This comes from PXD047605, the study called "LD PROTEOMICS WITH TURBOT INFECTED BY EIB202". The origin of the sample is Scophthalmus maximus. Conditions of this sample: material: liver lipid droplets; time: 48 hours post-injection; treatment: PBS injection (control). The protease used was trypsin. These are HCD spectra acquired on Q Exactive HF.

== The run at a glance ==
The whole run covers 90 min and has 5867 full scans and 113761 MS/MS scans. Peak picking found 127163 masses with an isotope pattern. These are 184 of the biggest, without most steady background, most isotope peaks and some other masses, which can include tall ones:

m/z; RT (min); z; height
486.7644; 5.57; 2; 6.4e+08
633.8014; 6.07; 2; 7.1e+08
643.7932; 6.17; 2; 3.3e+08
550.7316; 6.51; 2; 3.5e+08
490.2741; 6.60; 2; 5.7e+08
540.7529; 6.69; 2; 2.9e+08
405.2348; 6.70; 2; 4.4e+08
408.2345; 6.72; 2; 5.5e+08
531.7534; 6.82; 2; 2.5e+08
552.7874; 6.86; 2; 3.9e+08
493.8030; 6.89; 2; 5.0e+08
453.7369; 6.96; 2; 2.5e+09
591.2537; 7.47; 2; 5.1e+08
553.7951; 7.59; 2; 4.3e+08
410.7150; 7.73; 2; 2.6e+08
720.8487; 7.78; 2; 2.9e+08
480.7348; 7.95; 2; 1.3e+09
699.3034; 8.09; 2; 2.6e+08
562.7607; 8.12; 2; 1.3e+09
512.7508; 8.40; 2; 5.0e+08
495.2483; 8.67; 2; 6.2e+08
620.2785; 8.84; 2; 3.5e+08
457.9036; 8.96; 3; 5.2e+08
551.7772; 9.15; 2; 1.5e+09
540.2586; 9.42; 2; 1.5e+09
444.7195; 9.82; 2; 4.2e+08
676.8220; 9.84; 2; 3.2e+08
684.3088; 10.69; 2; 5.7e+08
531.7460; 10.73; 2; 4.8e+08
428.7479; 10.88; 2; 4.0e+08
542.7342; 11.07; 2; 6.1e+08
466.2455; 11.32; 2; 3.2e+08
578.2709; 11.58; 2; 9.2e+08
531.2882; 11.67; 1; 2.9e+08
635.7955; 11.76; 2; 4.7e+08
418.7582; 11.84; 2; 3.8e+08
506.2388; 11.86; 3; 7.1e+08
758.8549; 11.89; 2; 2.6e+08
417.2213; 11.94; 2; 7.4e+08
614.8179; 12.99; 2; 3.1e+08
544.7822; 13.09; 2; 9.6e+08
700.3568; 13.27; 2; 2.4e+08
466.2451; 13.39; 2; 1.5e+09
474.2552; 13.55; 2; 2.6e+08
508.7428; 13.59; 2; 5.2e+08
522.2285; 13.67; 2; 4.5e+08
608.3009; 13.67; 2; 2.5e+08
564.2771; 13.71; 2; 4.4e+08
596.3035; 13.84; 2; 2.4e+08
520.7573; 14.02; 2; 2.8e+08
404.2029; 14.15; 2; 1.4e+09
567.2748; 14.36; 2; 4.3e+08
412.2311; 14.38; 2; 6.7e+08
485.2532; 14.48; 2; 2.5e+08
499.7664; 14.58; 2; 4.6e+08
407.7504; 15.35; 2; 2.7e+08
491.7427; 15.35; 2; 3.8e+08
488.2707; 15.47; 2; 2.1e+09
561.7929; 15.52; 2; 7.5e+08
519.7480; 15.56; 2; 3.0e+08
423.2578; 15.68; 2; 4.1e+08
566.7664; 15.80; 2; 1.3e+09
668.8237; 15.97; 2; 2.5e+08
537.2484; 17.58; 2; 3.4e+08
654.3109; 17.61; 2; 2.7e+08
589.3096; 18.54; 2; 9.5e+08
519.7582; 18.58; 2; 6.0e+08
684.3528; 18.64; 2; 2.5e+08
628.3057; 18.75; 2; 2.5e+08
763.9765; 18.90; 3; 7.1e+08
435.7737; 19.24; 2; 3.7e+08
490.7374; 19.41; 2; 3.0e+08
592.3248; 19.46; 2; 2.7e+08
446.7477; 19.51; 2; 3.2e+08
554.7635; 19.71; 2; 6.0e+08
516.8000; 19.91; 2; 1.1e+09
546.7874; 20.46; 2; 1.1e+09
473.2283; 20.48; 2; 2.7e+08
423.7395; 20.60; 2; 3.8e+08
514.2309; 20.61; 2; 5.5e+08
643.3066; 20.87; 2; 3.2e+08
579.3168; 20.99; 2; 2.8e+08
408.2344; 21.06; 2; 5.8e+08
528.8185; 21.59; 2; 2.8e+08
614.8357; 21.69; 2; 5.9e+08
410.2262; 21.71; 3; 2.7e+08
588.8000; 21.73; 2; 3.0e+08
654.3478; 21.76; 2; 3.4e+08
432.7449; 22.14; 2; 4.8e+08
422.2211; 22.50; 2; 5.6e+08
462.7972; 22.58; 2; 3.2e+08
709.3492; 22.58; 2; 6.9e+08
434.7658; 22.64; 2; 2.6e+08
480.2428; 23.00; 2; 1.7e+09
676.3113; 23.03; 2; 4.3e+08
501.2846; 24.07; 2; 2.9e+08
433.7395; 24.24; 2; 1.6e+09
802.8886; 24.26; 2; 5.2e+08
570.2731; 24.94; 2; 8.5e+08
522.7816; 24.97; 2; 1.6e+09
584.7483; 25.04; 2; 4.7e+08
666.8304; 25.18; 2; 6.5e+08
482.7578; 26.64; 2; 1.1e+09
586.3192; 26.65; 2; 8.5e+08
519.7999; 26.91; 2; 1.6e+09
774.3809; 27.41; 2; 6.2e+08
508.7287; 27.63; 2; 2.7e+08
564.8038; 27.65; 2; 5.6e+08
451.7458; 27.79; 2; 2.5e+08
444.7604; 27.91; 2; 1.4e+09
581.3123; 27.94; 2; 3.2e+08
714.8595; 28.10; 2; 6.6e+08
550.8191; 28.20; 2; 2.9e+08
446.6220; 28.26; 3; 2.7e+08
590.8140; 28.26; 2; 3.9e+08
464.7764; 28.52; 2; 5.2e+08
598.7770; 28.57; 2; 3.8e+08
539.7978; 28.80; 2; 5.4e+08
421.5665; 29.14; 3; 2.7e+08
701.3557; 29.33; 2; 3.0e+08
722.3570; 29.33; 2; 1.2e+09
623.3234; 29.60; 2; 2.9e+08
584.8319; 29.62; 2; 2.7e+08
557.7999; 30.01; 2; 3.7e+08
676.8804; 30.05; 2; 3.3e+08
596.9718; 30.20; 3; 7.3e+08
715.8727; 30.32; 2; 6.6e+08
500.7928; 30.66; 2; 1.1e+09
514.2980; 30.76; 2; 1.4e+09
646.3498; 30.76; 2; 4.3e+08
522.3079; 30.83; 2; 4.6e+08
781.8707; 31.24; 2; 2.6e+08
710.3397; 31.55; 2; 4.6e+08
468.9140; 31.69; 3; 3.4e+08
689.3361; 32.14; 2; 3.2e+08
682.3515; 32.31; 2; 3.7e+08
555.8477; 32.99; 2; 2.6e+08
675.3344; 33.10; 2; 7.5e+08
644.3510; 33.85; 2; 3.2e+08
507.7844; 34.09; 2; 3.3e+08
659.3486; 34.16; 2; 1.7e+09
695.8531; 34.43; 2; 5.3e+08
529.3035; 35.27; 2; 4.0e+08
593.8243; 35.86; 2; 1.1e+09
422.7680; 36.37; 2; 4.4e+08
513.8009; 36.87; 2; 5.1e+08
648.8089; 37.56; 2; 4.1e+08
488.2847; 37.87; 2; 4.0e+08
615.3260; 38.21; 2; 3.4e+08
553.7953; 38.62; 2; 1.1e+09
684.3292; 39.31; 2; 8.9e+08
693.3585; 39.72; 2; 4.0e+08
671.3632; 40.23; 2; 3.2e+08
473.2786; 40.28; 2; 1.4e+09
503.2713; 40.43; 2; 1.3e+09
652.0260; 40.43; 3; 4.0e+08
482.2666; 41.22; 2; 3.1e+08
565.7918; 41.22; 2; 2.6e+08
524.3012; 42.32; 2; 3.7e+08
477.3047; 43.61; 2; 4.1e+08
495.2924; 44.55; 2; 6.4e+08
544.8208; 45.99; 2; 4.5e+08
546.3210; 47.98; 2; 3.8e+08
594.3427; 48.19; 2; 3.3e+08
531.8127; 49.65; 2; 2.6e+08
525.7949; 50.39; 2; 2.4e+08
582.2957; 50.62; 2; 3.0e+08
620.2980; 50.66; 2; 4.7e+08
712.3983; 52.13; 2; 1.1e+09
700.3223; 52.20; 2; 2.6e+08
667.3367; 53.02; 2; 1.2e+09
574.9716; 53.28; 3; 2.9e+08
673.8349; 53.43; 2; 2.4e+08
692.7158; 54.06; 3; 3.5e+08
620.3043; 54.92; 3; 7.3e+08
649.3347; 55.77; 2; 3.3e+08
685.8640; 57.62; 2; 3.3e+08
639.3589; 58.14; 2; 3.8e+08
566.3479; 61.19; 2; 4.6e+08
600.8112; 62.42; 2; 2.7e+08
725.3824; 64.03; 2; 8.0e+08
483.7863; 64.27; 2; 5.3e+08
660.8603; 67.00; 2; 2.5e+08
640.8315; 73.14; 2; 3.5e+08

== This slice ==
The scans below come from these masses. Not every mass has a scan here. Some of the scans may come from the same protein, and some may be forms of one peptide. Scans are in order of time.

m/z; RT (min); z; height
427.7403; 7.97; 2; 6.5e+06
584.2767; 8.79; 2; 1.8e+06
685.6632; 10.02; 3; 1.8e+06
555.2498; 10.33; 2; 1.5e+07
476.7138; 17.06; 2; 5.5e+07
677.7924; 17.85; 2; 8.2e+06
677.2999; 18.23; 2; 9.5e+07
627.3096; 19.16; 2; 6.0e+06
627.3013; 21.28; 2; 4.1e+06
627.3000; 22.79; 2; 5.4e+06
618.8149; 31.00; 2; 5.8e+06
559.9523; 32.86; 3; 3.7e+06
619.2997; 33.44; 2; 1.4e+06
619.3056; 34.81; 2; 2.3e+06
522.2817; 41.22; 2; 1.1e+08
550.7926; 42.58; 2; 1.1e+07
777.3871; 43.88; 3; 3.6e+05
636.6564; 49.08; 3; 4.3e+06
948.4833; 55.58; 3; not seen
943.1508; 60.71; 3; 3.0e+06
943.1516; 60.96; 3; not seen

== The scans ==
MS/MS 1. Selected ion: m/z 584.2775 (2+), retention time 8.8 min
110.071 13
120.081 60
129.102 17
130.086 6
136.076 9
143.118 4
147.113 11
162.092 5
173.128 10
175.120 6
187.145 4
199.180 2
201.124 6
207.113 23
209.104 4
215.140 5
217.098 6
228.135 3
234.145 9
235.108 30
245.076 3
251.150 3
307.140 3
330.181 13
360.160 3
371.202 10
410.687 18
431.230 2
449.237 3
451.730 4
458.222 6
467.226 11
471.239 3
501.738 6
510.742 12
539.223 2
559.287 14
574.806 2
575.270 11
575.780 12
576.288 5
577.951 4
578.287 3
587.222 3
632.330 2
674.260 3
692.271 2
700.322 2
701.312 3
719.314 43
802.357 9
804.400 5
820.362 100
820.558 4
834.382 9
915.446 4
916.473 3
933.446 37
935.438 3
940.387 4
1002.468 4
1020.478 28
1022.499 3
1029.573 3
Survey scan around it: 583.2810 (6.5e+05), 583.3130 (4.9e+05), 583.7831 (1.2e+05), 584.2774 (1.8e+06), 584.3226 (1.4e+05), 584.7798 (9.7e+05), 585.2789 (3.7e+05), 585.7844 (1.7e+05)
Peak labels: 147.11 y(1); 234.15 y(2); 371.20 y(3); 559.29 y(5); 719.31 y(6); 360.16 y(6)(2+); 820.36 y(7); 410.69 y(7)(2+); 933.45 y(8); 467.23 y(8)(2+); 1020.48 y(9); 510.74 y(9)(2+); 235.11 b(2); 449.24 b(4); 129.10 y(1)-18; 130.09 y(1)-17; 802.36 y(7)-18; 458.22 y(8)-18(2+); 1002.47 y(9)-18; 501.74 y(9)-18(2+); 217.10 b(2)-18; 330.18 b(3)-18; 431.23 b(4)-18; 207.11 a(2); 575.27 precursor-18(2+); 173.13 int SI-28; 187.15 int IT-28; 201.12 int SI; 215.14 int IT; 110.07 immonium H; 120.08 immonium F
Shortlist:
1) FSITC(+57.02)STHSK (very strong)
Protein: Soluble scavenger receptor cysteine-rich domain-containing protein SSC5D (SMAX5B_008157, A0A2U9CTD0)

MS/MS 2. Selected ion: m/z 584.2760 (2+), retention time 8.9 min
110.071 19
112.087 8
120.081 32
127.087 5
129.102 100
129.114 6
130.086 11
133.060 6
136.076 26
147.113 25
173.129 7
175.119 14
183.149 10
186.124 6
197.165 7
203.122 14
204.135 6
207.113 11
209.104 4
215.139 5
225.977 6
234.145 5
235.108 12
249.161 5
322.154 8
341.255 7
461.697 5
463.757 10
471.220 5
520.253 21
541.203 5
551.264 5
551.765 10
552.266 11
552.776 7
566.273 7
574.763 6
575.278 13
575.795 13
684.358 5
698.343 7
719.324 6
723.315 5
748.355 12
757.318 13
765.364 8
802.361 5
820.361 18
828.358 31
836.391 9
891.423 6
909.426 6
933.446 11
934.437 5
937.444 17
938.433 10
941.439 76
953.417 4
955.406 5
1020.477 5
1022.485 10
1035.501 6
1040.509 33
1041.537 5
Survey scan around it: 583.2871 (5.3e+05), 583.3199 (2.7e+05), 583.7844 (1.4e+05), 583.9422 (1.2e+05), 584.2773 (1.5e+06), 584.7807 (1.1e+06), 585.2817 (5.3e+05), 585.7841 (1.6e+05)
The same precursor as scan 1 and at about the same time. Recurring here: scan 1's b(2), y(1), y(2), y(7), y(8) and y(9).
Peak labels: 147.11 y(1); 234.15 y(2); 820.36 y(7); 933.45 y(8); 1020.48 y(9); 235.11 b(2); 129.10 y(1)-18; 130.09 y(1)-17; 207.11 a(2); 110.07 immonium H; 120.08 immonium F
Shortlist:
1) FSITC(+57.02)STHSK (very strong)
Protein: Soluble scavenger receptor cysteine-rich domain-containing protein SSC5D (SMAX5B_008157, A0A2U9CTD0)

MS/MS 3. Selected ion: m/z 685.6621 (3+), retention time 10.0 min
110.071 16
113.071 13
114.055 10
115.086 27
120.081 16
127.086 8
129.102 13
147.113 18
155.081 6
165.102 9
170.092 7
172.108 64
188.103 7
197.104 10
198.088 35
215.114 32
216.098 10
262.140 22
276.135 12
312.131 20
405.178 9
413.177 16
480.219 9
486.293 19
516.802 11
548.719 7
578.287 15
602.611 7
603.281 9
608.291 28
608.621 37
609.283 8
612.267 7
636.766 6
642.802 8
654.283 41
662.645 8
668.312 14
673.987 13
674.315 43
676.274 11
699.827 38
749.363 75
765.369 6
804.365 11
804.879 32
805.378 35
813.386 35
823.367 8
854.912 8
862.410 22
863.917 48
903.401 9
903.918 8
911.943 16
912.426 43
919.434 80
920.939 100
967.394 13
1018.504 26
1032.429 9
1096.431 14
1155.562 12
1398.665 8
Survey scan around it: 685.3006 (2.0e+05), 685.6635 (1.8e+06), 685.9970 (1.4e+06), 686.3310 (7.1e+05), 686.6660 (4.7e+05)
Peak labels: 147.11 y(1); 262.14 y(2); 765.37 y(7); 862.41 y(8); 919.43 y(9); 1018.50 y(10); 1155.56 y(11); 578.29 y(11)(2+); 642.80 y(12)(2+); 1398.67 y(13); 699.83 y(13)(2+); 749.36 y(14)(2+); 813.39 y(15)(2+); 863.92 y(16)(2+); 920.94 y(17)(2+); 215.11 b(2); 129.10 y(1)-18; 804.88 y(15)-17(2+); 854.91 y(16)-18(2+); 911.94 y(17)-18(2+); 912.43 y(17)-17(2+); 197.10 b(2)-18; 198.09 b(2)-17; 312.13 b(3)-17; 413.18 b(4)-17; 127.09 int GP-28; 155.08 int GP; 188.10 int NT-28; 216.10 int NT; 480.22 int VNEH; 110.07 immonium H; 805.38 y(15)-17(2+) M+1
Shortlist:
1) GR(+0.98)NTQVNEHVGPSSSLEDK (strong)
Protein: Soluble scavenger receptor cysteine-rich domain-containing protein SSC5D (SMAX5B_008157, A0A2U9CTD0)

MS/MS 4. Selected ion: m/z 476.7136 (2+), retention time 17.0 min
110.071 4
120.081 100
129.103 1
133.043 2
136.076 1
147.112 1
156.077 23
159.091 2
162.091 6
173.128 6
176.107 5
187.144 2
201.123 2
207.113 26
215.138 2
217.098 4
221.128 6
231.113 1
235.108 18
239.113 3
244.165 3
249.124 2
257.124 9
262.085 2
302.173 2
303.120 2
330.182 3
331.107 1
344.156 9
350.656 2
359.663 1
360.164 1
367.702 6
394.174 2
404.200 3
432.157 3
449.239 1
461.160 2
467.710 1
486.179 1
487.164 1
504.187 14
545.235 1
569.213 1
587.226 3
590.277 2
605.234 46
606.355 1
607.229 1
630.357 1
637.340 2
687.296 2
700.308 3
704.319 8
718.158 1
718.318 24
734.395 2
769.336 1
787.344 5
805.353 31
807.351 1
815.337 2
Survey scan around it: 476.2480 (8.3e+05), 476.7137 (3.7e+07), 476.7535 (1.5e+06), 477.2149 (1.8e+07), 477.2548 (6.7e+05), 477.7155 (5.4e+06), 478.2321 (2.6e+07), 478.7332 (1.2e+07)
Against scan 2, the neutral mass is about 215.12 Da lighter. Recurring here: that scan's b(2). Moved by the same mass: that scan's y(7) to 605.23 (y(5) here), y(8) to 718.32 (y(6) here), y(9) to 805.35 (y(7) here).
Peak labels: 156.08 y(1); 257.12 y(2); 344.16 y(3); 504.19 y(4); 605.23 y(5); 303.12 y(5)(2+); 718.32 y(6); 359.66 y(6)(2+); 805.35 y(7); 235.11 b(2); 449.24 b(4); 239.11 y(2)-18; 486.18 y(4)-18; 587.23 y(5)-18; 700.31 y(6)-18; 350.66 y(6)-18(2+); 787.34 y(7)-18; 394.17 y(7)-18(2+); 217.10 b(2)-18; 330.18 b(3)-18; 207.11 a(2); 467.71 precursor-18(2+); 173.13 int SI-28; 187.14 int IT-28; 201.12 int SI; 215.14 int IT; 262.09 int TC(+57.02); 302.17 int SIT; 110.07 immonium H; 120.08 immonium F; 133.04 immonium C(cam)
Shortlist:
1) FSITC(+57.02)STH (very strong)
Protein: Soluble scavenger receptor cysteine-rich domain-containing protein SSC5D (SMAX5B_008157, A0A2U9CTD0)

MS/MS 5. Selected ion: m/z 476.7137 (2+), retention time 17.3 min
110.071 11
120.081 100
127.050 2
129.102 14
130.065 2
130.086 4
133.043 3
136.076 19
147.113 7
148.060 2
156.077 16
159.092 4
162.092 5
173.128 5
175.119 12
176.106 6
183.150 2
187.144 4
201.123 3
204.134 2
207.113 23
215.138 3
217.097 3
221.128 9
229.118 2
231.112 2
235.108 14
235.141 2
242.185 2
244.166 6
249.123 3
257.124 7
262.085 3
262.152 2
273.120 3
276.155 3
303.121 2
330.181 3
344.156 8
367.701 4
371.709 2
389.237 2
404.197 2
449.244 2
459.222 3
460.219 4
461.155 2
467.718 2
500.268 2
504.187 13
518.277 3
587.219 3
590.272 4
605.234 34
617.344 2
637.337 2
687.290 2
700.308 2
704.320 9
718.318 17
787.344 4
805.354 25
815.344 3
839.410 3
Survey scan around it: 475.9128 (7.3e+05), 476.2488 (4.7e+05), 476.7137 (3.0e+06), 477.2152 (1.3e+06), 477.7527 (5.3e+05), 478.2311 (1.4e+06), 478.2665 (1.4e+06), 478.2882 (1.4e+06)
Same precursor as scan 4 and at about the same time. Recurring here: that scan's y(1), y(2), y(3), y(4), y(5), y(5)(2+), y(6) and y(7).
Peak labels: 156.08 y(1); 257.12 y(2); 344.16 y(3); 504.19 y(4); 605.23 y(5); 303.12 y(5)(2+); 718.32 y(6); 805.35 y(7); 235.11 b(2); 449.24 b(4); 587.22 y(5)-18; 700.31 y(6)-18; 787.34 y(7)-18; 217.10 b(2)-18; 330.18 b(3)-18; 207.11 a(2); 173.13 int SI-28; 187.14 int IT-28; 201.12 int SI; 215.14 int IT; 262.09 int TC(+57.02); 110.07 immonium H; 120.08 immonium F; 133.04 immonium C(cam)
Shortlist:
1) FSITC(+57.02)STH (very strong)
Protein: Soluble scavenger receptor cysteine-rich domain-containing protein SSC5D (SMAX5B_008157, A0A2U9CTD0)

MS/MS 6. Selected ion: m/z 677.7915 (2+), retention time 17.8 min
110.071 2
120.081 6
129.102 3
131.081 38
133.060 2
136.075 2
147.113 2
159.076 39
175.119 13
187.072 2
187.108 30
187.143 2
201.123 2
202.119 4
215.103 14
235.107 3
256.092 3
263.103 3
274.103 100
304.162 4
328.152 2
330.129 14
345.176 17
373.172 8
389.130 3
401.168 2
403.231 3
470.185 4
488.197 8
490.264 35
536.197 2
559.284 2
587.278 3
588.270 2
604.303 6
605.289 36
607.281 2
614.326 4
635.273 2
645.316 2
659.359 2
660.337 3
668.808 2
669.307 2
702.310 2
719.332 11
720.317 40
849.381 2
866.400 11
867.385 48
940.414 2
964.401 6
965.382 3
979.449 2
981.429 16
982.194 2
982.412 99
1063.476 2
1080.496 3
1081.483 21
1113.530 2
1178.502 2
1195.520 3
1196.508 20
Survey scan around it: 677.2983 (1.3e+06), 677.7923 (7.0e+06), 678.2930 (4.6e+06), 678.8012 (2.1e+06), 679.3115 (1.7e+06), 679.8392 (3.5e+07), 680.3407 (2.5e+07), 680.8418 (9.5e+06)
Peak labels: 175.12 y(1); 304.16 y(2); 403.23 y(3); 490.26 y(4); 605.29 y(5); 720.32 y(6); 867.39 y(7); 982.41 y(8); 1081.48 y(9); 1196.51 y(10); 159.08 b(2); 274.10 b(3); 373.17 b(4); 488.20 b(5); 635.27 b(6); 587.28 y(5)-18; 588.27 y(5)-17; 702.31 y(6)-18; 849.38 y(7)-18; 964.40 y(8)-18; 965.38 y(8)-17; 1063.48 y(9)-18; 1178.50 y(10)-18; 256.09 b(3)-18; 470.19 b(5)-18; 131.08 a(2); 345.18 a(4); 187.07 int AD; 187.11 int SV; 215.10 int DV; 235.11 int DF-28; 263.10 int DF; 330.13 int DVD; 401.17 int ADVD; 120.08 immonium F
Shortlist:
1) SADVDFDN(+0.98)SVER (very strong)
Protein: Soluble scavenger receptor cysteine-rich domain-containing protein SSC5D (SMAX5B_008157, A0A2U9CTD0)

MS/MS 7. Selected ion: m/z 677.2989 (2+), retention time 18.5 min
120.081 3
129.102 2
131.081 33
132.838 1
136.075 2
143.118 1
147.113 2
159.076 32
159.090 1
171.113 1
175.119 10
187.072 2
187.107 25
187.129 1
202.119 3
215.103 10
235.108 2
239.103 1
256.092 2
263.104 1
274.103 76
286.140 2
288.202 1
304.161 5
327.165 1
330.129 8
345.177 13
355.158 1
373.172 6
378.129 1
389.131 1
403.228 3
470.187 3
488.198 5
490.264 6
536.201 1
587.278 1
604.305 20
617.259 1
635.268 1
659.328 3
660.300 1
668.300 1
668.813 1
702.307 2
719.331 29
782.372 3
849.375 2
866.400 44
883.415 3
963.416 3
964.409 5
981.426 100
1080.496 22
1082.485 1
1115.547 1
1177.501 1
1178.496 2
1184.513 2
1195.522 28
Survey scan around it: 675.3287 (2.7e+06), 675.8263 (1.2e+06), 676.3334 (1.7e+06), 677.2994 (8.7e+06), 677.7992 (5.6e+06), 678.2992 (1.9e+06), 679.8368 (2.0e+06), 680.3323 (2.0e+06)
Against scan 6, this peptide measures about 0.99 Da lighter. Recurring here: scan 6's b(3), b(4), b(5), b(6), y(1), y(2), y(3) and y(4). Moved by the same mass: that scan's y(5) to 604.31, y(6) to 719.33, y(7) to 866.40, y(8) to 981.43, y(9) to 1080.50.
Peak labels: 175.12 y(1); 304.16 y(2); 403.23 y(3); 490.26 y(4); 604.31 y(5); 719.33 y(6); 866.40 y(7); 981.43 y(8); 1080.50 y(9); 1195.52 y(10); 159.08 b(2); 274.10 b(3); 373.17 b(4); 488.20 b(5); 635.27 b(6); 587.28 y(5)-17; 702.31 y(6)-17; 849.38 y(7)-17; 963.42 y(8)-18; 1177.50 y(10)-18; 1178.50 y(10)-17; 256.09 b(3)-18; 355.16 b(4)-18; 470.19 b(5)-18; 617.26 b(6)-18; 131.08 a(2); 345.18 a(4); 668.30 precursor-18(2+); 187.07 int AD; 187.11 int SV; 215.10 int DV; 235.11 int DF-28; 263.10 int DF; 286.14 int ADV; 330.13 int DVD; 378.13 int DFD; 120.08 immonium F
Shortlist:
1) SADVDFDNSVER (very strong)
Protein: Soluble scavenger receptor cysteine-rich domain-containing protein SSC5D (SMAX5B_008157, A0A2U9CTD0)

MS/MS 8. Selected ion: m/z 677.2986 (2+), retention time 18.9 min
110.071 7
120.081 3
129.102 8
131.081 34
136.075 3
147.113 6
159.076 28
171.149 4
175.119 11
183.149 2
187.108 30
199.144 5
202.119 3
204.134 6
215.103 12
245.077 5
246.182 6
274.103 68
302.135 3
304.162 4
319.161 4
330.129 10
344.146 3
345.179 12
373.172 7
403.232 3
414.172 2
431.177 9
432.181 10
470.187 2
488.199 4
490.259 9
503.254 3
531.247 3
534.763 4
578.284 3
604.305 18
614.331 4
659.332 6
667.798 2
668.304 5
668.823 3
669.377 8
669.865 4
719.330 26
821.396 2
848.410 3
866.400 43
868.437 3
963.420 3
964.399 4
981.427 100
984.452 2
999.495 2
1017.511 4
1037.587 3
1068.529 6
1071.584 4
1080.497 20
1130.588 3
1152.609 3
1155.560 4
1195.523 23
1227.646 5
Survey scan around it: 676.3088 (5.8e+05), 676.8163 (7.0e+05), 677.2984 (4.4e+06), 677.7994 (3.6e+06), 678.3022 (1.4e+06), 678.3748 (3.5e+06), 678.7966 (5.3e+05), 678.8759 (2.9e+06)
Same precursor as scan 7 and at about the same time. The peaks in common include that scan's y(3), y(4), y(5), y(6), y(7), y(8), y(9) and y(10).
Peak labels: 175.12 y(1); 304.16 y(2); 403.23 y(3); 490.26 y(4); 604.31 y(5); 719.33 y(6); 866.40 y(7); 981.43 y(8); 1080.50 y(9); 1195.52 y(10); 159.08 b(2); 274.10 b(3); 373.17 b(4); 488.20 b(5); 963.42 y(8)-18; 964.40 y(8)-17; 470.19 b(5)-18; 131.08 a(2); 345.18 a(4); 187.11 int SV; 215.10 int DV; 330.13 int DVD; 120.08 immonium F
Shortlist:
1) SADVDFDNSVER (very strong)
Protein: Soluble scavenger receptor cysteine-rich domain-containing protein SSC5D (SMAX5B_008157, A0A2U9CTD0)

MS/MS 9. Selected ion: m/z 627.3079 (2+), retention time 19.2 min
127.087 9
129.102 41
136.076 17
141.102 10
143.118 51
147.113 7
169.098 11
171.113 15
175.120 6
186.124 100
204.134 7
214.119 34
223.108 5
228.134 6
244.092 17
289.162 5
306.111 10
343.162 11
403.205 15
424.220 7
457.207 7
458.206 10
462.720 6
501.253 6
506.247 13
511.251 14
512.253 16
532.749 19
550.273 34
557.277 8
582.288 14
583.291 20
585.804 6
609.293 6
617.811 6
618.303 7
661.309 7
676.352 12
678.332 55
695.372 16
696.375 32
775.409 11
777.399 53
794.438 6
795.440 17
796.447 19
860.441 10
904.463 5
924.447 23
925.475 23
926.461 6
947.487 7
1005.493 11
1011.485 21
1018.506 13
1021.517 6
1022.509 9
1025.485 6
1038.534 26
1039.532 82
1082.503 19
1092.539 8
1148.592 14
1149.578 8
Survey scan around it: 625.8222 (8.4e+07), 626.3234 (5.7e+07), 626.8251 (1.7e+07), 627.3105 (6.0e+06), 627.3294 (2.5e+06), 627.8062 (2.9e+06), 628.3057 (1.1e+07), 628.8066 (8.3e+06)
Peak labels: 175.12 y(1); 289.16 y(2); 403.21 y(3); 550.27 y(4); 678.33 y(5); 777.40 y(6); 462.72 y(7)(2+); 1025.49 y(8); 1082.50 y(9); 171.11 b(2); 228.13 b(3); 661.31 y(5)-17; 860.44 y(7)-64; 1018.51 y(9)-64; 532.75 y(9)-18(2+); 458.21 b(5)-18; 557.28 b(6)-18; 143.12 a(2); 306.11 int GTM(+15.99)
Shortlist:
1) GIGTM(+15.99)VQFNNR via the M+1 peak (very strong)
Protein: Soluble scavenger receptor cysteine-rich domain-containing protein SSC5D (SMAX5B_008157, A0A2U9CTD0)

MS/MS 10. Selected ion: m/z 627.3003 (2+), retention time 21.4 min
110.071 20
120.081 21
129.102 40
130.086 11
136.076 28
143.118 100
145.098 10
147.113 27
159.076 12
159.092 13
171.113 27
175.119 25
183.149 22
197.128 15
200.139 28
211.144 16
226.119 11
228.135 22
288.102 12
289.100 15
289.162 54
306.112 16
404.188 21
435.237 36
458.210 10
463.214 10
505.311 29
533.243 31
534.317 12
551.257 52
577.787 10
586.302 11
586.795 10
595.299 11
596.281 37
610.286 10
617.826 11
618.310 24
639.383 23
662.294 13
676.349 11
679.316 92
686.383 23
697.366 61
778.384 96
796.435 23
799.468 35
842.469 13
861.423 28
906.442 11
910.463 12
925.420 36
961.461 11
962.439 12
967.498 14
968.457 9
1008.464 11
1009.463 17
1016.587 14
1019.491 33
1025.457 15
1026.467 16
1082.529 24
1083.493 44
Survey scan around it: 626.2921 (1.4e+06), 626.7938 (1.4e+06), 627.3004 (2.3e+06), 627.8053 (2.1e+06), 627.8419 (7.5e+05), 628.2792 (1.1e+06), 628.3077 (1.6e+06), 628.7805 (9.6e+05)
Peak labels: 175.12 y(1); 289.16 y(2); 404.19 y(3); 551.26 y(4); 679.32 y(5); 778.38 y(6); 925.42 y(7); 463.21 y(7)(2+); 1026.47 y(8); 1083.49 y(9); 171.11 b(2); 228.14 b(3); 662.29 y(5)-17; 861.42 y(7)-64; 1008.46 y(8)-18; 1019.49 y(9)-64; 533.24 y(9)-18(2+); 458.21 b(5)-18; 143.12 a(2); 200.14 a(3); 595.30 precursor-64(2+); 159.08 int GT; 288.10 int GTM(+15.99)-18; 306.11 int GTM(+15.99); 120.08 immonium F
Shortlist:
1) GIGTM(+15.99)VQFN(+0.98)NR (strong)
Protein: Soluble scavenger receptor cysteine-rich domain-containing protein SSC5D (SMAX5B_008157, A0A2U9CTD0)

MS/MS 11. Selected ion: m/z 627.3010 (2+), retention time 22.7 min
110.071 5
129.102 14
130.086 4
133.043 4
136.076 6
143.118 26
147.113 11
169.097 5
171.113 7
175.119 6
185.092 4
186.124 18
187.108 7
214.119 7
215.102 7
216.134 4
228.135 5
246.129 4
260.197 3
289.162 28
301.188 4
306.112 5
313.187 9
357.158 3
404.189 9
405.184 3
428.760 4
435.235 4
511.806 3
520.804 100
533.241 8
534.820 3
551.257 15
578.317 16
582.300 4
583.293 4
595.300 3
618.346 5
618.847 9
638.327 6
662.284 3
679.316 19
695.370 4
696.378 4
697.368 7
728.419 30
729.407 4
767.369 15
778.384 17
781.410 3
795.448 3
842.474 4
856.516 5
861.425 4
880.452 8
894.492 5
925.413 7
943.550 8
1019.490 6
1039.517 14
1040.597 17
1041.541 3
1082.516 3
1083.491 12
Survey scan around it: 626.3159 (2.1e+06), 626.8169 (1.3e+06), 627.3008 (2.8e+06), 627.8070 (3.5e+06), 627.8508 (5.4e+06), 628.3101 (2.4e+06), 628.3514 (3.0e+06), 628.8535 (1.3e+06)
The same precursor as scan 10. Recurring here: scan 10's y(1), y(2), y(3), y(4), y(5), y(6), y(7) and y(9).
Peak labels: 175.12 y(1); 289.16 y(2); 404.19 y(3); 551.26 y(4); 679.32 y(5); 778.38 y(6); 925.41 y(7); 1083.49 y(9); 171.11 b(2); 228.14 b(3); 662.28 y(5)-17; 861.43 y(7)-64; 1019.49 y(9)-64; 533.24 y(9)-18(2+); 143.12 a(2); 595.30 precursor-64(2+); 306.11 int GTM(+15.99); 405.18 int GTM(+15.99)V
Shortlist:
1) GIGTM(+15.99)VQFN(+0.98)NR (strong)
Protein: Soluble scavenger receptor cysteine-rich domain-containing protein SSC5D (SMAX5B_008157, A0A2U9CTD0)

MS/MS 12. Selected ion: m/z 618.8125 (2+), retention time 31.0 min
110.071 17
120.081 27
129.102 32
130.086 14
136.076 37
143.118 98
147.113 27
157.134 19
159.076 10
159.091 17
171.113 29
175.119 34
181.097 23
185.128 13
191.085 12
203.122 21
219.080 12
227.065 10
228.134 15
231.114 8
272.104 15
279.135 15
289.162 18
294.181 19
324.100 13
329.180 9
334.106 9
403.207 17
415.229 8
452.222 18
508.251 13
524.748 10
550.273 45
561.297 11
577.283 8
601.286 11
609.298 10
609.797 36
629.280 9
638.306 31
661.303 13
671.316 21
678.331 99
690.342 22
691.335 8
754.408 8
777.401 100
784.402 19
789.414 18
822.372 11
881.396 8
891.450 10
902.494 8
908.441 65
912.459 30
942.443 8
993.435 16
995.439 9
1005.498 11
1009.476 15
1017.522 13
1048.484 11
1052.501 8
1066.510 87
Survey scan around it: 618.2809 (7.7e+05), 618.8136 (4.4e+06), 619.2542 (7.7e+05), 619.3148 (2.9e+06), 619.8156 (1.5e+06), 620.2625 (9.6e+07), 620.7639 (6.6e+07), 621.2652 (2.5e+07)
Against scan 10, the neutral mass is about 16.98 Da lighter. Recurring here: that scan's b(2), b(3), y(1) and y(2). Moved by the same mass: that scan's y(7) to 908.44, y(9) to 1066.51.
Peak labels: 175.12 y(1); 289.16 y(2); 403.21 y(3); 550.27 y(4); 678.33 y(5); 777.40 y(6); 908.44 y(7); 1066.51 y(9); 171.11 b(2); 228.13 b(3); 329.18 b(4); 661.30 y(5)-17; 524.75 y(9)-18(2+); 143.12 a(2); 159.08 int GT; 203.12 int MV-28; 231.11 int MV; 120.08 immonium F
Shortlist:
1) GIGTMVQFNNR (very strong)
Protein: Soluble scavenger receptor cysteine-rich domain-containing protein SSC5D (SMAX5B_008157, A0A2U9CTD0)
Probable second peptide in the scan: YC(+57.02)QLYAFDR/2 at m/z 618.28, with 324.10 b(2); 508.25 y(4); 671.32 y(5); 784.40 y(6); 912.46 y(7)

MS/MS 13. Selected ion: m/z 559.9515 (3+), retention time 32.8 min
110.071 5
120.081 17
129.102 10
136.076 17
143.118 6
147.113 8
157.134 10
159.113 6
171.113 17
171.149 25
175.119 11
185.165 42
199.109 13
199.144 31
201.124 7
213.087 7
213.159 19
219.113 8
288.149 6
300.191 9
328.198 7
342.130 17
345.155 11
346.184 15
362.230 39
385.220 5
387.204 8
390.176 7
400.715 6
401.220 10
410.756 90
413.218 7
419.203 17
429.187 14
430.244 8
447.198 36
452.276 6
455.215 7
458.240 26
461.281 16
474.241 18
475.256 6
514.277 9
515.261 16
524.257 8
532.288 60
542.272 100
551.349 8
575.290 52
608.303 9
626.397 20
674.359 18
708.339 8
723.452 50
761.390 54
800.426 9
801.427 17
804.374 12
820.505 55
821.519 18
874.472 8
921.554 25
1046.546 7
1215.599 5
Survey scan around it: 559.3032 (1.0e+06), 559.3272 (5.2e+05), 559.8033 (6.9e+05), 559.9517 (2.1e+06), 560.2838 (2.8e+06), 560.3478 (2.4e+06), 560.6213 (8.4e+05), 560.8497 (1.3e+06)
Peak labels: 175.12 y(1); 346.18 y(3); 474.24 y(4); 575.29 y(5); 288.15 y(5)(2+); 674.36 y(6); 761.39 y(7); 874.47 y(8); 1215.60 y(11); 608.30 y(11)(2+); 213.16 b(2); 804.37 b(7); 185.17 a(2); 300.19 int ISV; 342.13 int PDE; 455.22 int PDEI; 136.08 immonium Y
Shortlist:
1) VIYSPDEISVTQGNR (very strong)
Protein: Soluble scavenger receptor cysteine-rich domain-containing protein SSC5D (SMAX5B_008157, A0A2U9CTD0)

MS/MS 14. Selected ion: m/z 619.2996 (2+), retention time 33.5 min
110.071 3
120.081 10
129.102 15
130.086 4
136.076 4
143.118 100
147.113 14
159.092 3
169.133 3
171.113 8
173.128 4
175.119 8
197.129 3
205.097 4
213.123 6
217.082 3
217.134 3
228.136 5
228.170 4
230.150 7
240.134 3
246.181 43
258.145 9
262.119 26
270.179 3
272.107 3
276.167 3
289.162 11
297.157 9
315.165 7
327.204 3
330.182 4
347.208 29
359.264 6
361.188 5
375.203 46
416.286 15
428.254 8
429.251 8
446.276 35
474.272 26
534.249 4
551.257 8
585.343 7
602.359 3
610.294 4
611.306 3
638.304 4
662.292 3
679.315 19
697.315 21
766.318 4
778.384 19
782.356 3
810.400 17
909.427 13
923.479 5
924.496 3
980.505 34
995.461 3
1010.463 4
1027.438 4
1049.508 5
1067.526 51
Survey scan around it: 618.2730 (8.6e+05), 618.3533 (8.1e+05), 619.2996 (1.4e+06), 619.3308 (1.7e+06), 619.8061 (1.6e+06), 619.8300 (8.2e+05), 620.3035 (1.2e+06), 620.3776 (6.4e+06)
Compared with scan 12, the neutral mass is about 0.97 Da heavier. The peaks in common include scan 12's b(2), b(3), y(1) and y(2). Moved by the same mass: that scan's y(4) to 551.26, y(5) to 679.32, y(6) to 778.38, y(7) to 909.43.
Peak labels: 175.12 y(1); 289.16 y(2); 551.26 y(4); 679.32 y(5); 778.38 y(6); 909.43 y(7); 1010.46 y(8); 534.25 y(9)(2+); 171.11 b(2); 228.14 b(3); 662.29 y(5)-17; 143.12 a(2); 610.29 precursor-18(2+); 375.20 int VQF; 120.08 immonium F
Shortlist:
1) GIGTMVQFN(+0.98)NR (moderate)
2) GIGTMVQFNN(+0.98)R (very weak)
The doubt is over which residue is modified.
Protein: Soluble scavenger receptor cysteine-rich domain-containing protein SSC5D (SMAX5B_008157, A0A2U9CTD0)

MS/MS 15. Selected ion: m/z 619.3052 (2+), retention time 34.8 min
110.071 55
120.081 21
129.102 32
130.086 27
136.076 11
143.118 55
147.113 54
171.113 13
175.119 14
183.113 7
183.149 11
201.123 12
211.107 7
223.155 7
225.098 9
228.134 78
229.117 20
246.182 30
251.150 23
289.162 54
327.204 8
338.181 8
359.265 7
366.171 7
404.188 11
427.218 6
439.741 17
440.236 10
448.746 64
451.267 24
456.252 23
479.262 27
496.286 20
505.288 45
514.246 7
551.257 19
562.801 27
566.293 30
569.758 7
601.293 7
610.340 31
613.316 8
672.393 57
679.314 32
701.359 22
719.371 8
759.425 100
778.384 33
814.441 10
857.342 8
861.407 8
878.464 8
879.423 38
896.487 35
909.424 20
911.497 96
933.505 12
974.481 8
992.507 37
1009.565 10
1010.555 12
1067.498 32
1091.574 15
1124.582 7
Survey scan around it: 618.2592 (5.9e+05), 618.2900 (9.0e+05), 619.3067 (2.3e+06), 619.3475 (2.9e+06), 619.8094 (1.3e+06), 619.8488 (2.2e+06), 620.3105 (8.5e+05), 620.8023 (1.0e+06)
Relative to scan 12, the neutral mass is about 0.99 Da heavier. Recurring here: scan 12's b(2), b(3), y(1) and y(2). Shifted by that mass: scan 12's y(3) to 404.19, y(4) to 551.26, y(5) to 679.31, y(6) to 778.38, y(7) to 909.42.
Peak labels: 175.12 y(1); 289.16 y(2); 404.19 y(3); 551.26 y(4); 679.31 y(5); 778.38 y(6); 909.42 y(7); 1067.50 y(9); 171.11 b(2); 228.13 b(3); 143.12 a(2); 120.08 immonium F
Shortlist:
1) GIGTMVQFN(+0.98)NR (strong)
Protein: Soluble scavenger receptor cysteine-rich domain-containing protein SSC5D (SMAX5B_008157, A0A2U9CTD0)

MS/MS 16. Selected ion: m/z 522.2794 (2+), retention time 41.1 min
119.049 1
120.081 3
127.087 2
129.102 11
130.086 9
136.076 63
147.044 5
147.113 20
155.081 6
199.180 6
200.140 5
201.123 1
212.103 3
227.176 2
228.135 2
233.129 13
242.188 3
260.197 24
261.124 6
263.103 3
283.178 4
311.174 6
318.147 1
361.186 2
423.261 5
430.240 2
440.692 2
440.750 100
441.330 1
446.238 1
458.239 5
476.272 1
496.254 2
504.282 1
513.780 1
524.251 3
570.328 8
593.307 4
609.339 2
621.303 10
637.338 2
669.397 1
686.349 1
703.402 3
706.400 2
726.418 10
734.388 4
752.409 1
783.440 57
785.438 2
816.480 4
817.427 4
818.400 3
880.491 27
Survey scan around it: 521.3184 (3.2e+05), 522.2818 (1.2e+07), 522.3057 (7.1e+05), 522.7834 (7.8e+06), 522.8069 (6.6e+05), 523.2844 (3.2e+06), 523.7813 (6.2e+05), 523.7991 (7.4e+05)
Peak labels: 147.11 y(1); 260.20 y(2); 423.26 y(3); 570.33 y(4); 669.40 y(5); 726.42 y(6); 783.44 y(7); 880.49 y(8); 440.75 y(8)(2+); 261.12 b(2); 318.15 b(3); 621.30 b(6); 129.10 y(1)-18; 130.09 y(1)-17; 242.19 y(2)-18; 233.13 a(2); 593.31 a(6); 127.09 int PG-28; 155.08 int PG; 212.10 int PGG; 311.17 int PGGV; 361.19 int GGVF; 458.24 int PGGVF; 120.08 immonium F; 136.08 immonium Y
Shortlist:
1) YPGGVFYLK (very strong)
Protein: Soluble scavenger receptor cysteine-rich domain-containing protein SSC5D (SMAX5B_008157, A0A2U9CTD0)

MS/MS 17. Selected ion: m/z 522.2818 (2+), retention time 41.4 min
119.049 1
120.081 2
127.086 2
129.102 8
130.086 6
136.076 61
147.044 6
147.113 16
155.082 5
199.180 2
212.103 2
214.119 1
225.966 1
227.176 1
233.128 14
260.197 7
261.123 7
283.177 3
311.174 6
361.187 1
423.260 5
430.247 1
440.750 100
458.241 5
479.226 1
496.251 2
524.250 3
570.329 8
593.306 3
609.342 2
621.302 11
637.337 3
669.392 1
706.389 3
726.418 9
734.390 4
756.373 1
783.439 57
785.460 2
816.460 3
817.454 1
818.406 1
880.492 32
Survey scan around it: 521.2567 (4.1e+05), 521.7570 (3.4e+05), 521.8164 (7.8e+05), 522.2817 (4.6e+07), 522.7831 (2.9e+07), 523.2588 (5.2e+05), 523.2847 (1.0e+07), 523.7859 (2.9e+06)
The same precursor as scan 16 and at about the same time. Shared peaks include that scan's y(2), y(3), y(4), y(5), y(6), y(7), y(8) and y(8)(2+).
Peak labels: 147.11 y(1); 260.20 y(2); 423.26 y(3); 570.33 y(4); 669.39 y(5); 726.42 y(6); 783.44 y(7); 880.49 y(8); 440.75 y(8)(2+); 261.12 b(2); 621.30 b(6); 129.10 y(1)-18; 130.09 y(1)-17; 233.13 a(2); 593.31 a(6); 127.09 int PG-28; 155.08 int PG; 212.10 int PGG; 214.12 int GGV; 311.17 int PGGV; 361.19 int GGVF; 458.24 int PGGVF; 120.08 immonium F; 136.08 immonium Y
Shortlist:
1) YPGGVFYLK (very strong)
Protein: Soluble scavenger receptor cysteine-rich domain-containing protein SSC5D (SMAX5B_008157, A0A2U9CTD0)

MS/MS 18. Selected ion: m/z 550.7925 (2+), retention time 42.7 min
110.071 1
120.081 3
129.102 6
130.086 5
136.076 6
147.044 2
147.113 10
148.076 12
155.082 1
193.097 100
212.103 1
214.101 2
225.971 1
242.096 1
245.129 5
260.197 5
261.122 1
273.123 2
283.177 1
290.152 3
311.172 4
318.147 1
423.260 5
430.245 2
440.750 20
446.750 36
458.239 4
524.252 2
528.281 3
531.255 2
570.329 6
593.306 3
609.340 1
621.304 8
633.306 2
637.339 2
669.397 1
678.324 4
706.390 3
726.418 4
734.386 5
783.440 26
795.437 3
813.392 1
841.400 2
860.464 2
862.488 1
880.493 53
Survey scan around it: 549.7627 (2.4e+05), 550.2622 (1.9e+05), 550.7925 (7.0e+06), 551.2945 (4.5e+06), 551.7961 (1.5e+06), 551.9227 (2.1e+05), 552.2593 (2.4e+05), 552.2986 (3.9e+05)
Compared with scan 17, the neutral mass is about 57.02 Da heavier. Recurring here: scan 17's y(2), y(3), y(4), y(5), y(6), y(7), y(8) and y(8)(2+). Moved by the same mass: that scan's b(2) to 318.15, b(6) to 678.32.
Peak labels: 147.11 y(1); 260.20 y(2); 423.26 y(3); 570.33 y(4); 669.40 y(5); 726.42 y(6); 783.44 y(7); 880.49 y(8); 440.75 y(8)(2+); 318.15 b(2); 531.26 b(5); 678.32 b(6); 129.10 y(1)-18; 130.09 y(1)-17; 193.10 a(1); 290.15 a(2); 155.08 int PG; 212.10 int PGG; 311.17 int PGGV; 458.24 int PGGVF; 621.30 int PGGVFY; 120.08 immonium F; 136.08 immonium Y
Shortlist:
1) (+57.02)-YPGGVFYLK (strong)
Protein: Soluble scavenger receptor cysteine-rich domain-containing protein SSC5D (SMAX5B_008157, A0A2U9CTD0)

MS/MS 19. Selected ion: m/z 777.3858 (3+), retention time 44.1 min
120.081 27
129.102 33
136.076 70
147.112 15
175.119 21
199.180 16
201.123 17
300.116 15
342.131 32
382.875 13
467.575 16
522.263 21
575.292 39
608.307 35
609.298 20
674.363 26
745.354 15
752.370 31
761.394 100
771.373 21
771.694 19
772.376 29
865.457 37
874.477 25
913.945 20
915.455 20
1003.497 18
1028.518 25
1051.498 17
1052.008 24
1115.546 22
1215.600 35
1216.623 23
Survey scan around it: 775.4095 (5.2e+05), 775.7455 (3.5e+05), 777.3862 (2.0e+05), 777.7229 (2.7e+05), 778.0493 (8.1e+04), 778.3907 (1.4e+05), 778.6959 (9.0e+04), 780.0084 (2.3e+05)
Against scan 13, the neutral mass is about 652.30 Da heavier. Recurring here: scan 13's y(1), y(5), y(6), y(7), y(8), y(11) and y(11)(2+). Moved by the same mass: that scan's b(2) to 865.46 (b(8) here).
Peak labels: 175.12 y(1); 575.29 y(5); 674.36 y(6); 761.39 y(7); 874.48 y(8); 1003.50 y(9); 1215.60 y(11); 608.31 y(11)(2+); 522.26 b(5); 752.37 b(7); 865.46 b(8); 1028.52 b(9); 1115.55 b(10); 771.37 precursor-18(3+); 201.12 int IS; 342.13 int PDE; 136.08 immonium Y
Shortlist:
1) TSPHVMVIYSPDEISVTQGNR (very strong)
Protein: Soluble scavenger receptor cysteine-rich domain-containing protein SSC5D (SMAX5B_008157, A0A2U9CTD0)

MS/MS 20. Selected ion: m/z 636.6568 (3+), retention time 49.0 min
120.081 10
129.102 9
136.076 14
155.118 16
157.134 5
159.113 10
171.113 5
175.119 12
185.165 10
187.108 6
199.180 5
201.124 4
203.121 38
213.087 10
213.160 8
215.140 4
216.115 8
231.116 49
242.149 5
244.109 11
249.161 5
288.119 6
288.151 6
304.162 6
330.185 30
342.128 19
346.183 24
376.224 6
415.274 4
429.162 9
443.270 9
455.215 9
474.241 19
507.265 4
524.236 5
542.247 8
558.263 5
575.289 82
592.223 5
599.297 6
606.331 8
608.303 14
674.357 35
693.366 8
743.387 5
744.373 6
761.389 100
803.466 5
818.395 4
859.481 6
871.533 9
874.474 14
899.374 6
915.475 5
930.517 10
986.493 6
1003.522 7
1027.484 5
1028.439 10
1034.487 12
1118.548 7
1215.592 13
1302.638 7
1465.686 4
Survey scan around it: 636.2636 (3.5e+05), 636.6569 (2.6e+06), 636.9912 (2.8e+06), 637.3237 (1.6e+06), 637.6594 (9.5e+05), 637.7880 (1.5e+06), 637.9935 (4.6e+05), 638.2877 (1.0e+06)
Relative to scan 13, this peptide measures about 230.12 Da heavier. Shared peaks include scan 13's y(4), y(5), y(5)(2+), y(6), y(7), y(8), y(11) and y(11)(2+). Moved by the same mass: scan 13's b(2) to 443.27 (b(4) here), b(7) to 1034.49 (b(9) here).
Peak labels: 175.12 y(1); 346.18 y(3); 474.24 y(4); 575.29 y(5); 288.15 y(5)(2+); 674.36 y(6); 761.39 y(7); 874.47 y(8); 1003.52 y(9); 1118.55 y(10); 1215.59 y(11); 608.30 y(11)(2+); 1302.64 y(12); 1465.69 y(13); 231.12 b(2); 330.19 b(3); 443.27 b(4); 606.33 b(5); 693.37 b(6); 1034.49 b(9); 558.26 y(5)-17; 743.39 y(7)-18; 986.49 y(9)-17; 599.30 y(11)-18(2+); 203.12 a(2); 415.27 a(4); 159.11 int SV-28; 185.17 int VI-28; 187.11 int SV; 201.12 int IS; 213.09 int PD; 213.16 int VI; 342.13 int PDE; 376.22 int VIY; 429.16 int SPDE; 455.22 int PDEI; 507.27 int MVIY; 542.25 int PDEIS; 136.08 immonium Y
Shortlist:
1) VMVIYSPDEISVTQGNR (very strong)
Protein: Soluble scavenger receptor cysteine-rich domain-containing protein SSC5D (SMAX5B_008157, A0A2U9CTD0)

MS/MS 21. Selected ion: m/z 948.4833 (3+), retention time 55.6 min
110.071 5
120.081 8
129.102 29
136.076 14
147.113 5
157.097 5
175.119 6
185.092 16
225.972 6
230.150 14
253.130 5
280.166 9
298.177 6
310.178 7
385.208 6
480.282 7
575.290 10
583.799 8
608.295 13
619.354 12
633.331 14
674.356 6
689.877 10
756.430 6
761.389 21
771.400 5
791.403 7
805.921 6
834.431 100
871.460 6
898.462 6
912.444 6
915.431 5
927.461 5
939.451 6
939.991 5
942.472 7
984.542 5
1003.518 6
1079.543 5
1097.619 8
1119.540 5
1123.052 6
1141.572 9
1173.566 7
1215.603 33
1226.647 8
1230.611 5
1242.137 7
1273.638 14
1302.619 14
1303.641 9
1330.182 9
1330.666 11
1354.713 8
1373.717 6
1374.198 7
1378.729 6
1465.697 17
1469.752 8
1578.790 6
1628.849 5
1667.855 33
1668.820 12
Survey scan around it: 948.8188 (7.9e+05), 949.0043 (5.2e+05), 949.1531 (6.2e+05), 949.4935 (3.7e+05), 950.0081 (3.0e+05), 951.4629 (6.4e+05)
Compared with scan 19, this peptide measures about 513.29 Da heavier. Shared peaks include that scan's y(1), y(5), y(6), y(7), y(9), y(11) and y(11)(2+). Shifted by that mass: scan 19's b(8) to 1378.73 (b(13) here), b(10) to 1628.85 (b(15) here).
Peak labels: 175.12 y(1); 575.29 y(5); 674.36 y(6); 761.39 y(7); 1003.52 y(9); 1215.60 y(11); 608.30 y(11)(2+); 1302.62 y(12); 1465.70 y(13); 1578.79 y(14); 1079.54 y(19)(2+); 1123.05 y(20)(2+); 1173.57 y(21)(2+); 1273.64 y(23)(2+); 1330.18 y(24)(2+); 185.09 b(2); 298.18 b(3); 385.21 b(4); 583.80 b(11)(2+); 633.33 b(12)(2+); 1378.73 b(13); 689.88 b(13)(2+); 771.40 b(14)(2+); 1628.85 b(15); 1141.57 y(21)-64(2+); 280.17 b(3)-18; 480.28 b(5)-18; 805.92 b(15)-18(2+); 157.10 a(2); 942.47 precursor-18(3+); 110.07 immonium H; 136.08 immonium Y
Shortlist:
1) PSISLTSPHVM(+15.99)VIYSPDEISVTQGNR (strong)
Protein: Soluble scavenger receptor cysteine-rich domain-containing protein SSC5D (SMAX5B_008157, A0A2U9CTD0)

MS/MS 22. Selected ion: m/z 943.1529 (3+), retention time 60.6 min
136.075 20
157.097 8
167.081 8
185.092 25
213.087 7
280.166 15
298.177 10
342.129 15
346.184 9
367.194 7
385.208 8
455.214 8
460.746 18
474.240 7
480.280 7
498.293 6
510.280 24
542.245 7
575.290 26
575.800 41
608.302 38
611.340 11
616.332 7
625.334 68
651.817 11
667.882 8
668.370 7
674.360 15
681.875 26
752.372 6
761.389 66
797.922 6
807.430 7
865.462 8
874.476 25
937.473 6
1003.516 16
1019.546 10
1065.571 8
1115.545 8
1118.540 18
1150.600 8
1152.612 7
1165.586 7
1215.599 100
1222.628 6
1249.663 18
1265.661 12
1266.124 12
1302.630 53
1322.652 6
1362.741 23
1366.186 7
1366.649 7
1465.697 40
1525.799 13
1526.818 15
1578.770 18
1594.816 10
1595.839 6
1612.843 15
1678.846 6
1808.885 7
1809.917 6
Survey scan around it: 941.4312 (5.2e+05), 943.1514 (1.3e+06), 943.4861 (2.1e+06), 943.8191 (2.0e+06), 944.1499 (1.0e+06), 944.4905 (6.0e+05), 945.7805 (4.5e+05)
Relative to scan 21, this peptide measures about 15.99 Da lighter. Shared peaks include scan 21's y(6), y(7), y(9), y(11), y(11)(2+), y(12), y(13) and y(14). Moved by the same mass, divided by the ion's charge: scan 21's b(11)(2+) to 575.80, b(12)(2+) to 625.33, b(13) to 1362.74, b(13)(2+) to 681.88, b(15) to 1612.84.
Peak labels: 346.18 y(3); 474.24 y(4); 575.29 y(5); 674.36 y(6); 761.39 y(7); 874.48 y(8); 1003.52 y(9); 1118.54 y(10); 1215.60 y(11); 608.30 y(11)(2+); 1302.63 y(12); 651.82 y(12)(2+); 1465.70 y(13); 1578.77 y(14); 1808.89 y(16); 1165.59 y(21)(2+); 185.09 b(2); 298.18 b(3); 385.21 b(4); 498.29 b(5); 460.75 b(9)(2+); 1019.55 b(10); 510.28 b(10)(2+); 1150.60 b(11); 575.80 b(11)(2+); 1249.66 b(12); 625.33 b(12)(2+); 1362.74 b(13); 681.88 b(13)(2+); 1525.80 b(14); 1612.84 b(15); 167.08 b(2)-18; 280.17 b(3)-18; 367.19 b(4)-18; 480.28 b(5)-18; 616.33 b(12)-18(2+); 1594.82 b(15)-18; 797.92 b(15)-18(2+); 157.10 a(2); 937.47 precursor-17(3+); 213.09 int PD; 342.13 int PDE; 455.21 int PDEI; 542.25 int PDEIS; 136.08 immonium Y
Shortlist:
1) PSISLTSPHVMVIYSPDEISVTQGNR (very strong)
Protein: Soluble scavenger receptor cysteine-rich domain-containing protein SSC5D (SMAX5B_008157, A0A2U9CTD0)

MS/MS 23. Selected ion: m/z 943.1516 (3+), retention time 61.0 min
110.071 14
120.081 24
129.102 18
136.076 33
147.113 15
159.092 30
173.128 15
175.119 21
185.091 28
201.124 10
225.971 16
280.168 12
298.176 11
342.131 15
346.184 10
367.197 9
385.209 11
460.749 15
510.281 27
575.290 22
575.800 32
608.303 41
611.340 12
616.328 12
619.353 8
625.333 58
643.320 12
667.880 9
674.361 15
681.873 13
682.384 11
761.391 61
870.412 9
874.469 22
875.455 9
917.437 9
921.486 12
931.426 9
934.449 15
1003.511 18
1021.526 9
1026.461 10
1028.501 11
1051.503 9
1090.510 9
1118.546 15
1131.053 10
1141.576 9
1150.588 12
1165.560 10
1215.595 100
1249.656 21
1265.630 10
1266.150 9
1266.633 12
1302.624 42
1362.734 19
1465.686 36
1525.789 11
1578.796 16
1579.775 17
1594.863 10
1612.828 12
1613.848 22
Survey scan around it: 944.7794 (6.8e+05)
Same precursor as scan 22 and at about the same time. Recurring here: that scan's y(9), y(10), y(11), y(11)(2+), y(12), y(13), y(14) and y(21)(2+).
Peak labels: 175.12 y(1); 346.18 y(3); 575.29 y(5); 674.36 y(6); 761.39 y(7); 874.47 y(8); 1003.51 y(9); 1118.55 y(10); 1215.60 y(11); 608.30 y(11)(2+); 1302.62 y(12); 1465.69 y(13); 1578.80 y(14); 1165.56 y(21)(2+); 1265.63 y(23)(2+); 185.09 b(2); 298.18 b(3); 385.21 b(4); 460.75 b(9)(2+); 510.28 b(10)(2+); 1150.59 b(11); 575.80 b(11)(2+); 1249.66 b(12); 625.33 b(12)(2+); 1362.73 b(13); 681.87 b(13)(2+); 1525.79 b(14); 1612.83 b(15); 280.17 b(3)-18; 367.20 b(4)-18; 616.33 b(12)-18(2+); 173.13 int SI-28; 201.12 int SI; 342.13 int PDE; 110.07 immonium H; 136.08 immonium Y
Shortlist:
1) PSISLTSPHVMVIYSPDEISVTQGNR (very strong)
Protein: Soluble scavenger receptor cysteine-rich domain-containing protein SSC5D (SMAX5B_008157, A0A2U9CTD0)

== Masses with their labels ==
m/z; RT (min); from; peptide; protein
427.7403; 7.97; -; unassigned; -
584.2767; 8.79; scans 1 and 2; FSITC(+57.02)STHSK; Soluble scavenger receptor cysteine-rich domain-containing protein SSC5D (A0A2U9CTD0)
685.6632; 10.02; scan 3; GR(+0.98)NTQVNEHVGPSSSLEDK; Soluble scavenger receptor cysteine-rich domain-containing protein SSC5D (A0A2U9CTD0)
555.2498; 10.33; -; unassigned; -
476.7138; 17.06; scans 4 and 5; FSITC(+57.02)STH; Soluble scavenger receptor cysteine-rich domain-containing protein SSC5D (A0A2U9CTD0)
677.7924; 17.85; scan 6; SADVDFDN(+0.98)SVER; Soluble scavenger receptor cysteine-rich domain-containing protein SSC5D (A0A2U9CTD0)
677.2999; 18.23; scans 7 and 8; SADVDFDNSVER; Soluble scavenger receptor cysteine-rich domain-containing protein SSC5D (A0A2U9CTD0)
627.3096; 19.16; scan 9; GIGTM(+15.99)VQFNNR via the M+1 peak; Soluble scavenger receptor cysteine-rich domain-containing protein SSC5D (A0A2U9CTD0)
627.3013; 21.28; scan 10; GIGTM(+15.99)VQFN(+0.98)NR; Soluble scavenger receptor cysteine-rich domain-containing protein SSC5D (A0A2U9CTD0)
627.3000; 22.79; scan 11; GIGTM(+15.99)VQFN(+0.98)NR; Soluble scavenger receptor cysteine-rich domain-containing protein SSC5D (A0A2U9CTD0)
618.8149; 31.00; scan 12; GIGTMVQFNNR; Soluble scavenger receptor cysteine-rich domain-containing protein SSC5D (A0A2U9CTD0)
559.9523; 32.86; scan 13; VIYSPDEISVTQGNR; Soluble scavenger receptor cysteine-rich domain-containing protein SSC5D (A0A2U9CTD0)
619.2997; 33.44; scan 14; GIGTMVQFN(+0.98)NR (site uncertain); Soluble scavenger receptor cysteine-rich domain-containing protein SSC5D (A0A2U9CTD0)
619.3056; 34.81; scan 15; GIGTMVQFN(+0.98)NR; Soluble scavenger receptor cysteine-rich domain-containing protein SSC5D (A0A2U9CTD0)
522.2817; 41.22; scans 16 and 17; YPGGVFYLK; Soluble scavenger receptor cysteine-rich domain-containing protein SSC5D (A0A2U9CTD0)
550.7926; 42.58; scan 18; (+57.02)-YPGGVFYLK; Soluble scavenger receptor cysteine-rich domain-containing protein SSC5D (A0A2U9CTD0)
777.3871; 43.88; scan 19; TSPHVMVIYSPDEISVTQGNR; Soluble scavenger receptor cysteine-rich domain-containing protein SSC5D (A0A2U9CTD0)
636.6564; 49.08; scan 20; VMVIYSPDEISVTQGNR; Soluble scavenger receptor cysteine-rich domain-containing protein SSC5D (A0A2U9CTD0)
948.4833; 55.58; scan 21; PSISLTSPHVM(+15.99)VIYSPDEISVTQGNR; Soluble scavenger receptor cysteine-rich domain-containing protein SSC5D (A0A2U9CTD0)
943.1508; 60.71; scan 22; PSISLTSPHVMVIYSPDEISVTQGNR; Soluble scavenger receptor cysteine-rich domain-containing protein SSC5D (A0A2U9CTD0)
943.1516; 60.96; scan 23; PSISLTSPHVMVIYSPDEISVTQGNR; Soluble scavenger receptor cysteine-rich domain-containing protein SSC5D (A0A2U9CTD0)

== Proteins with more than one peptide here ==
- Scans 1, 2, 3, 4, 5, 6, 7, 8, 9, 10, 11, 12, 13, 14, 15, 16, 17, 18, 19, 20, 21, 22 and 23: 10 peptides of Soluble scavenger receptor cysteine-rich domain-containing protein SSC5D (SMAX5B_008157, A0A2U9CTD0). These scans cover residues 1276-1320, 1417-1427 and 1448-1478 of its 1497 residues.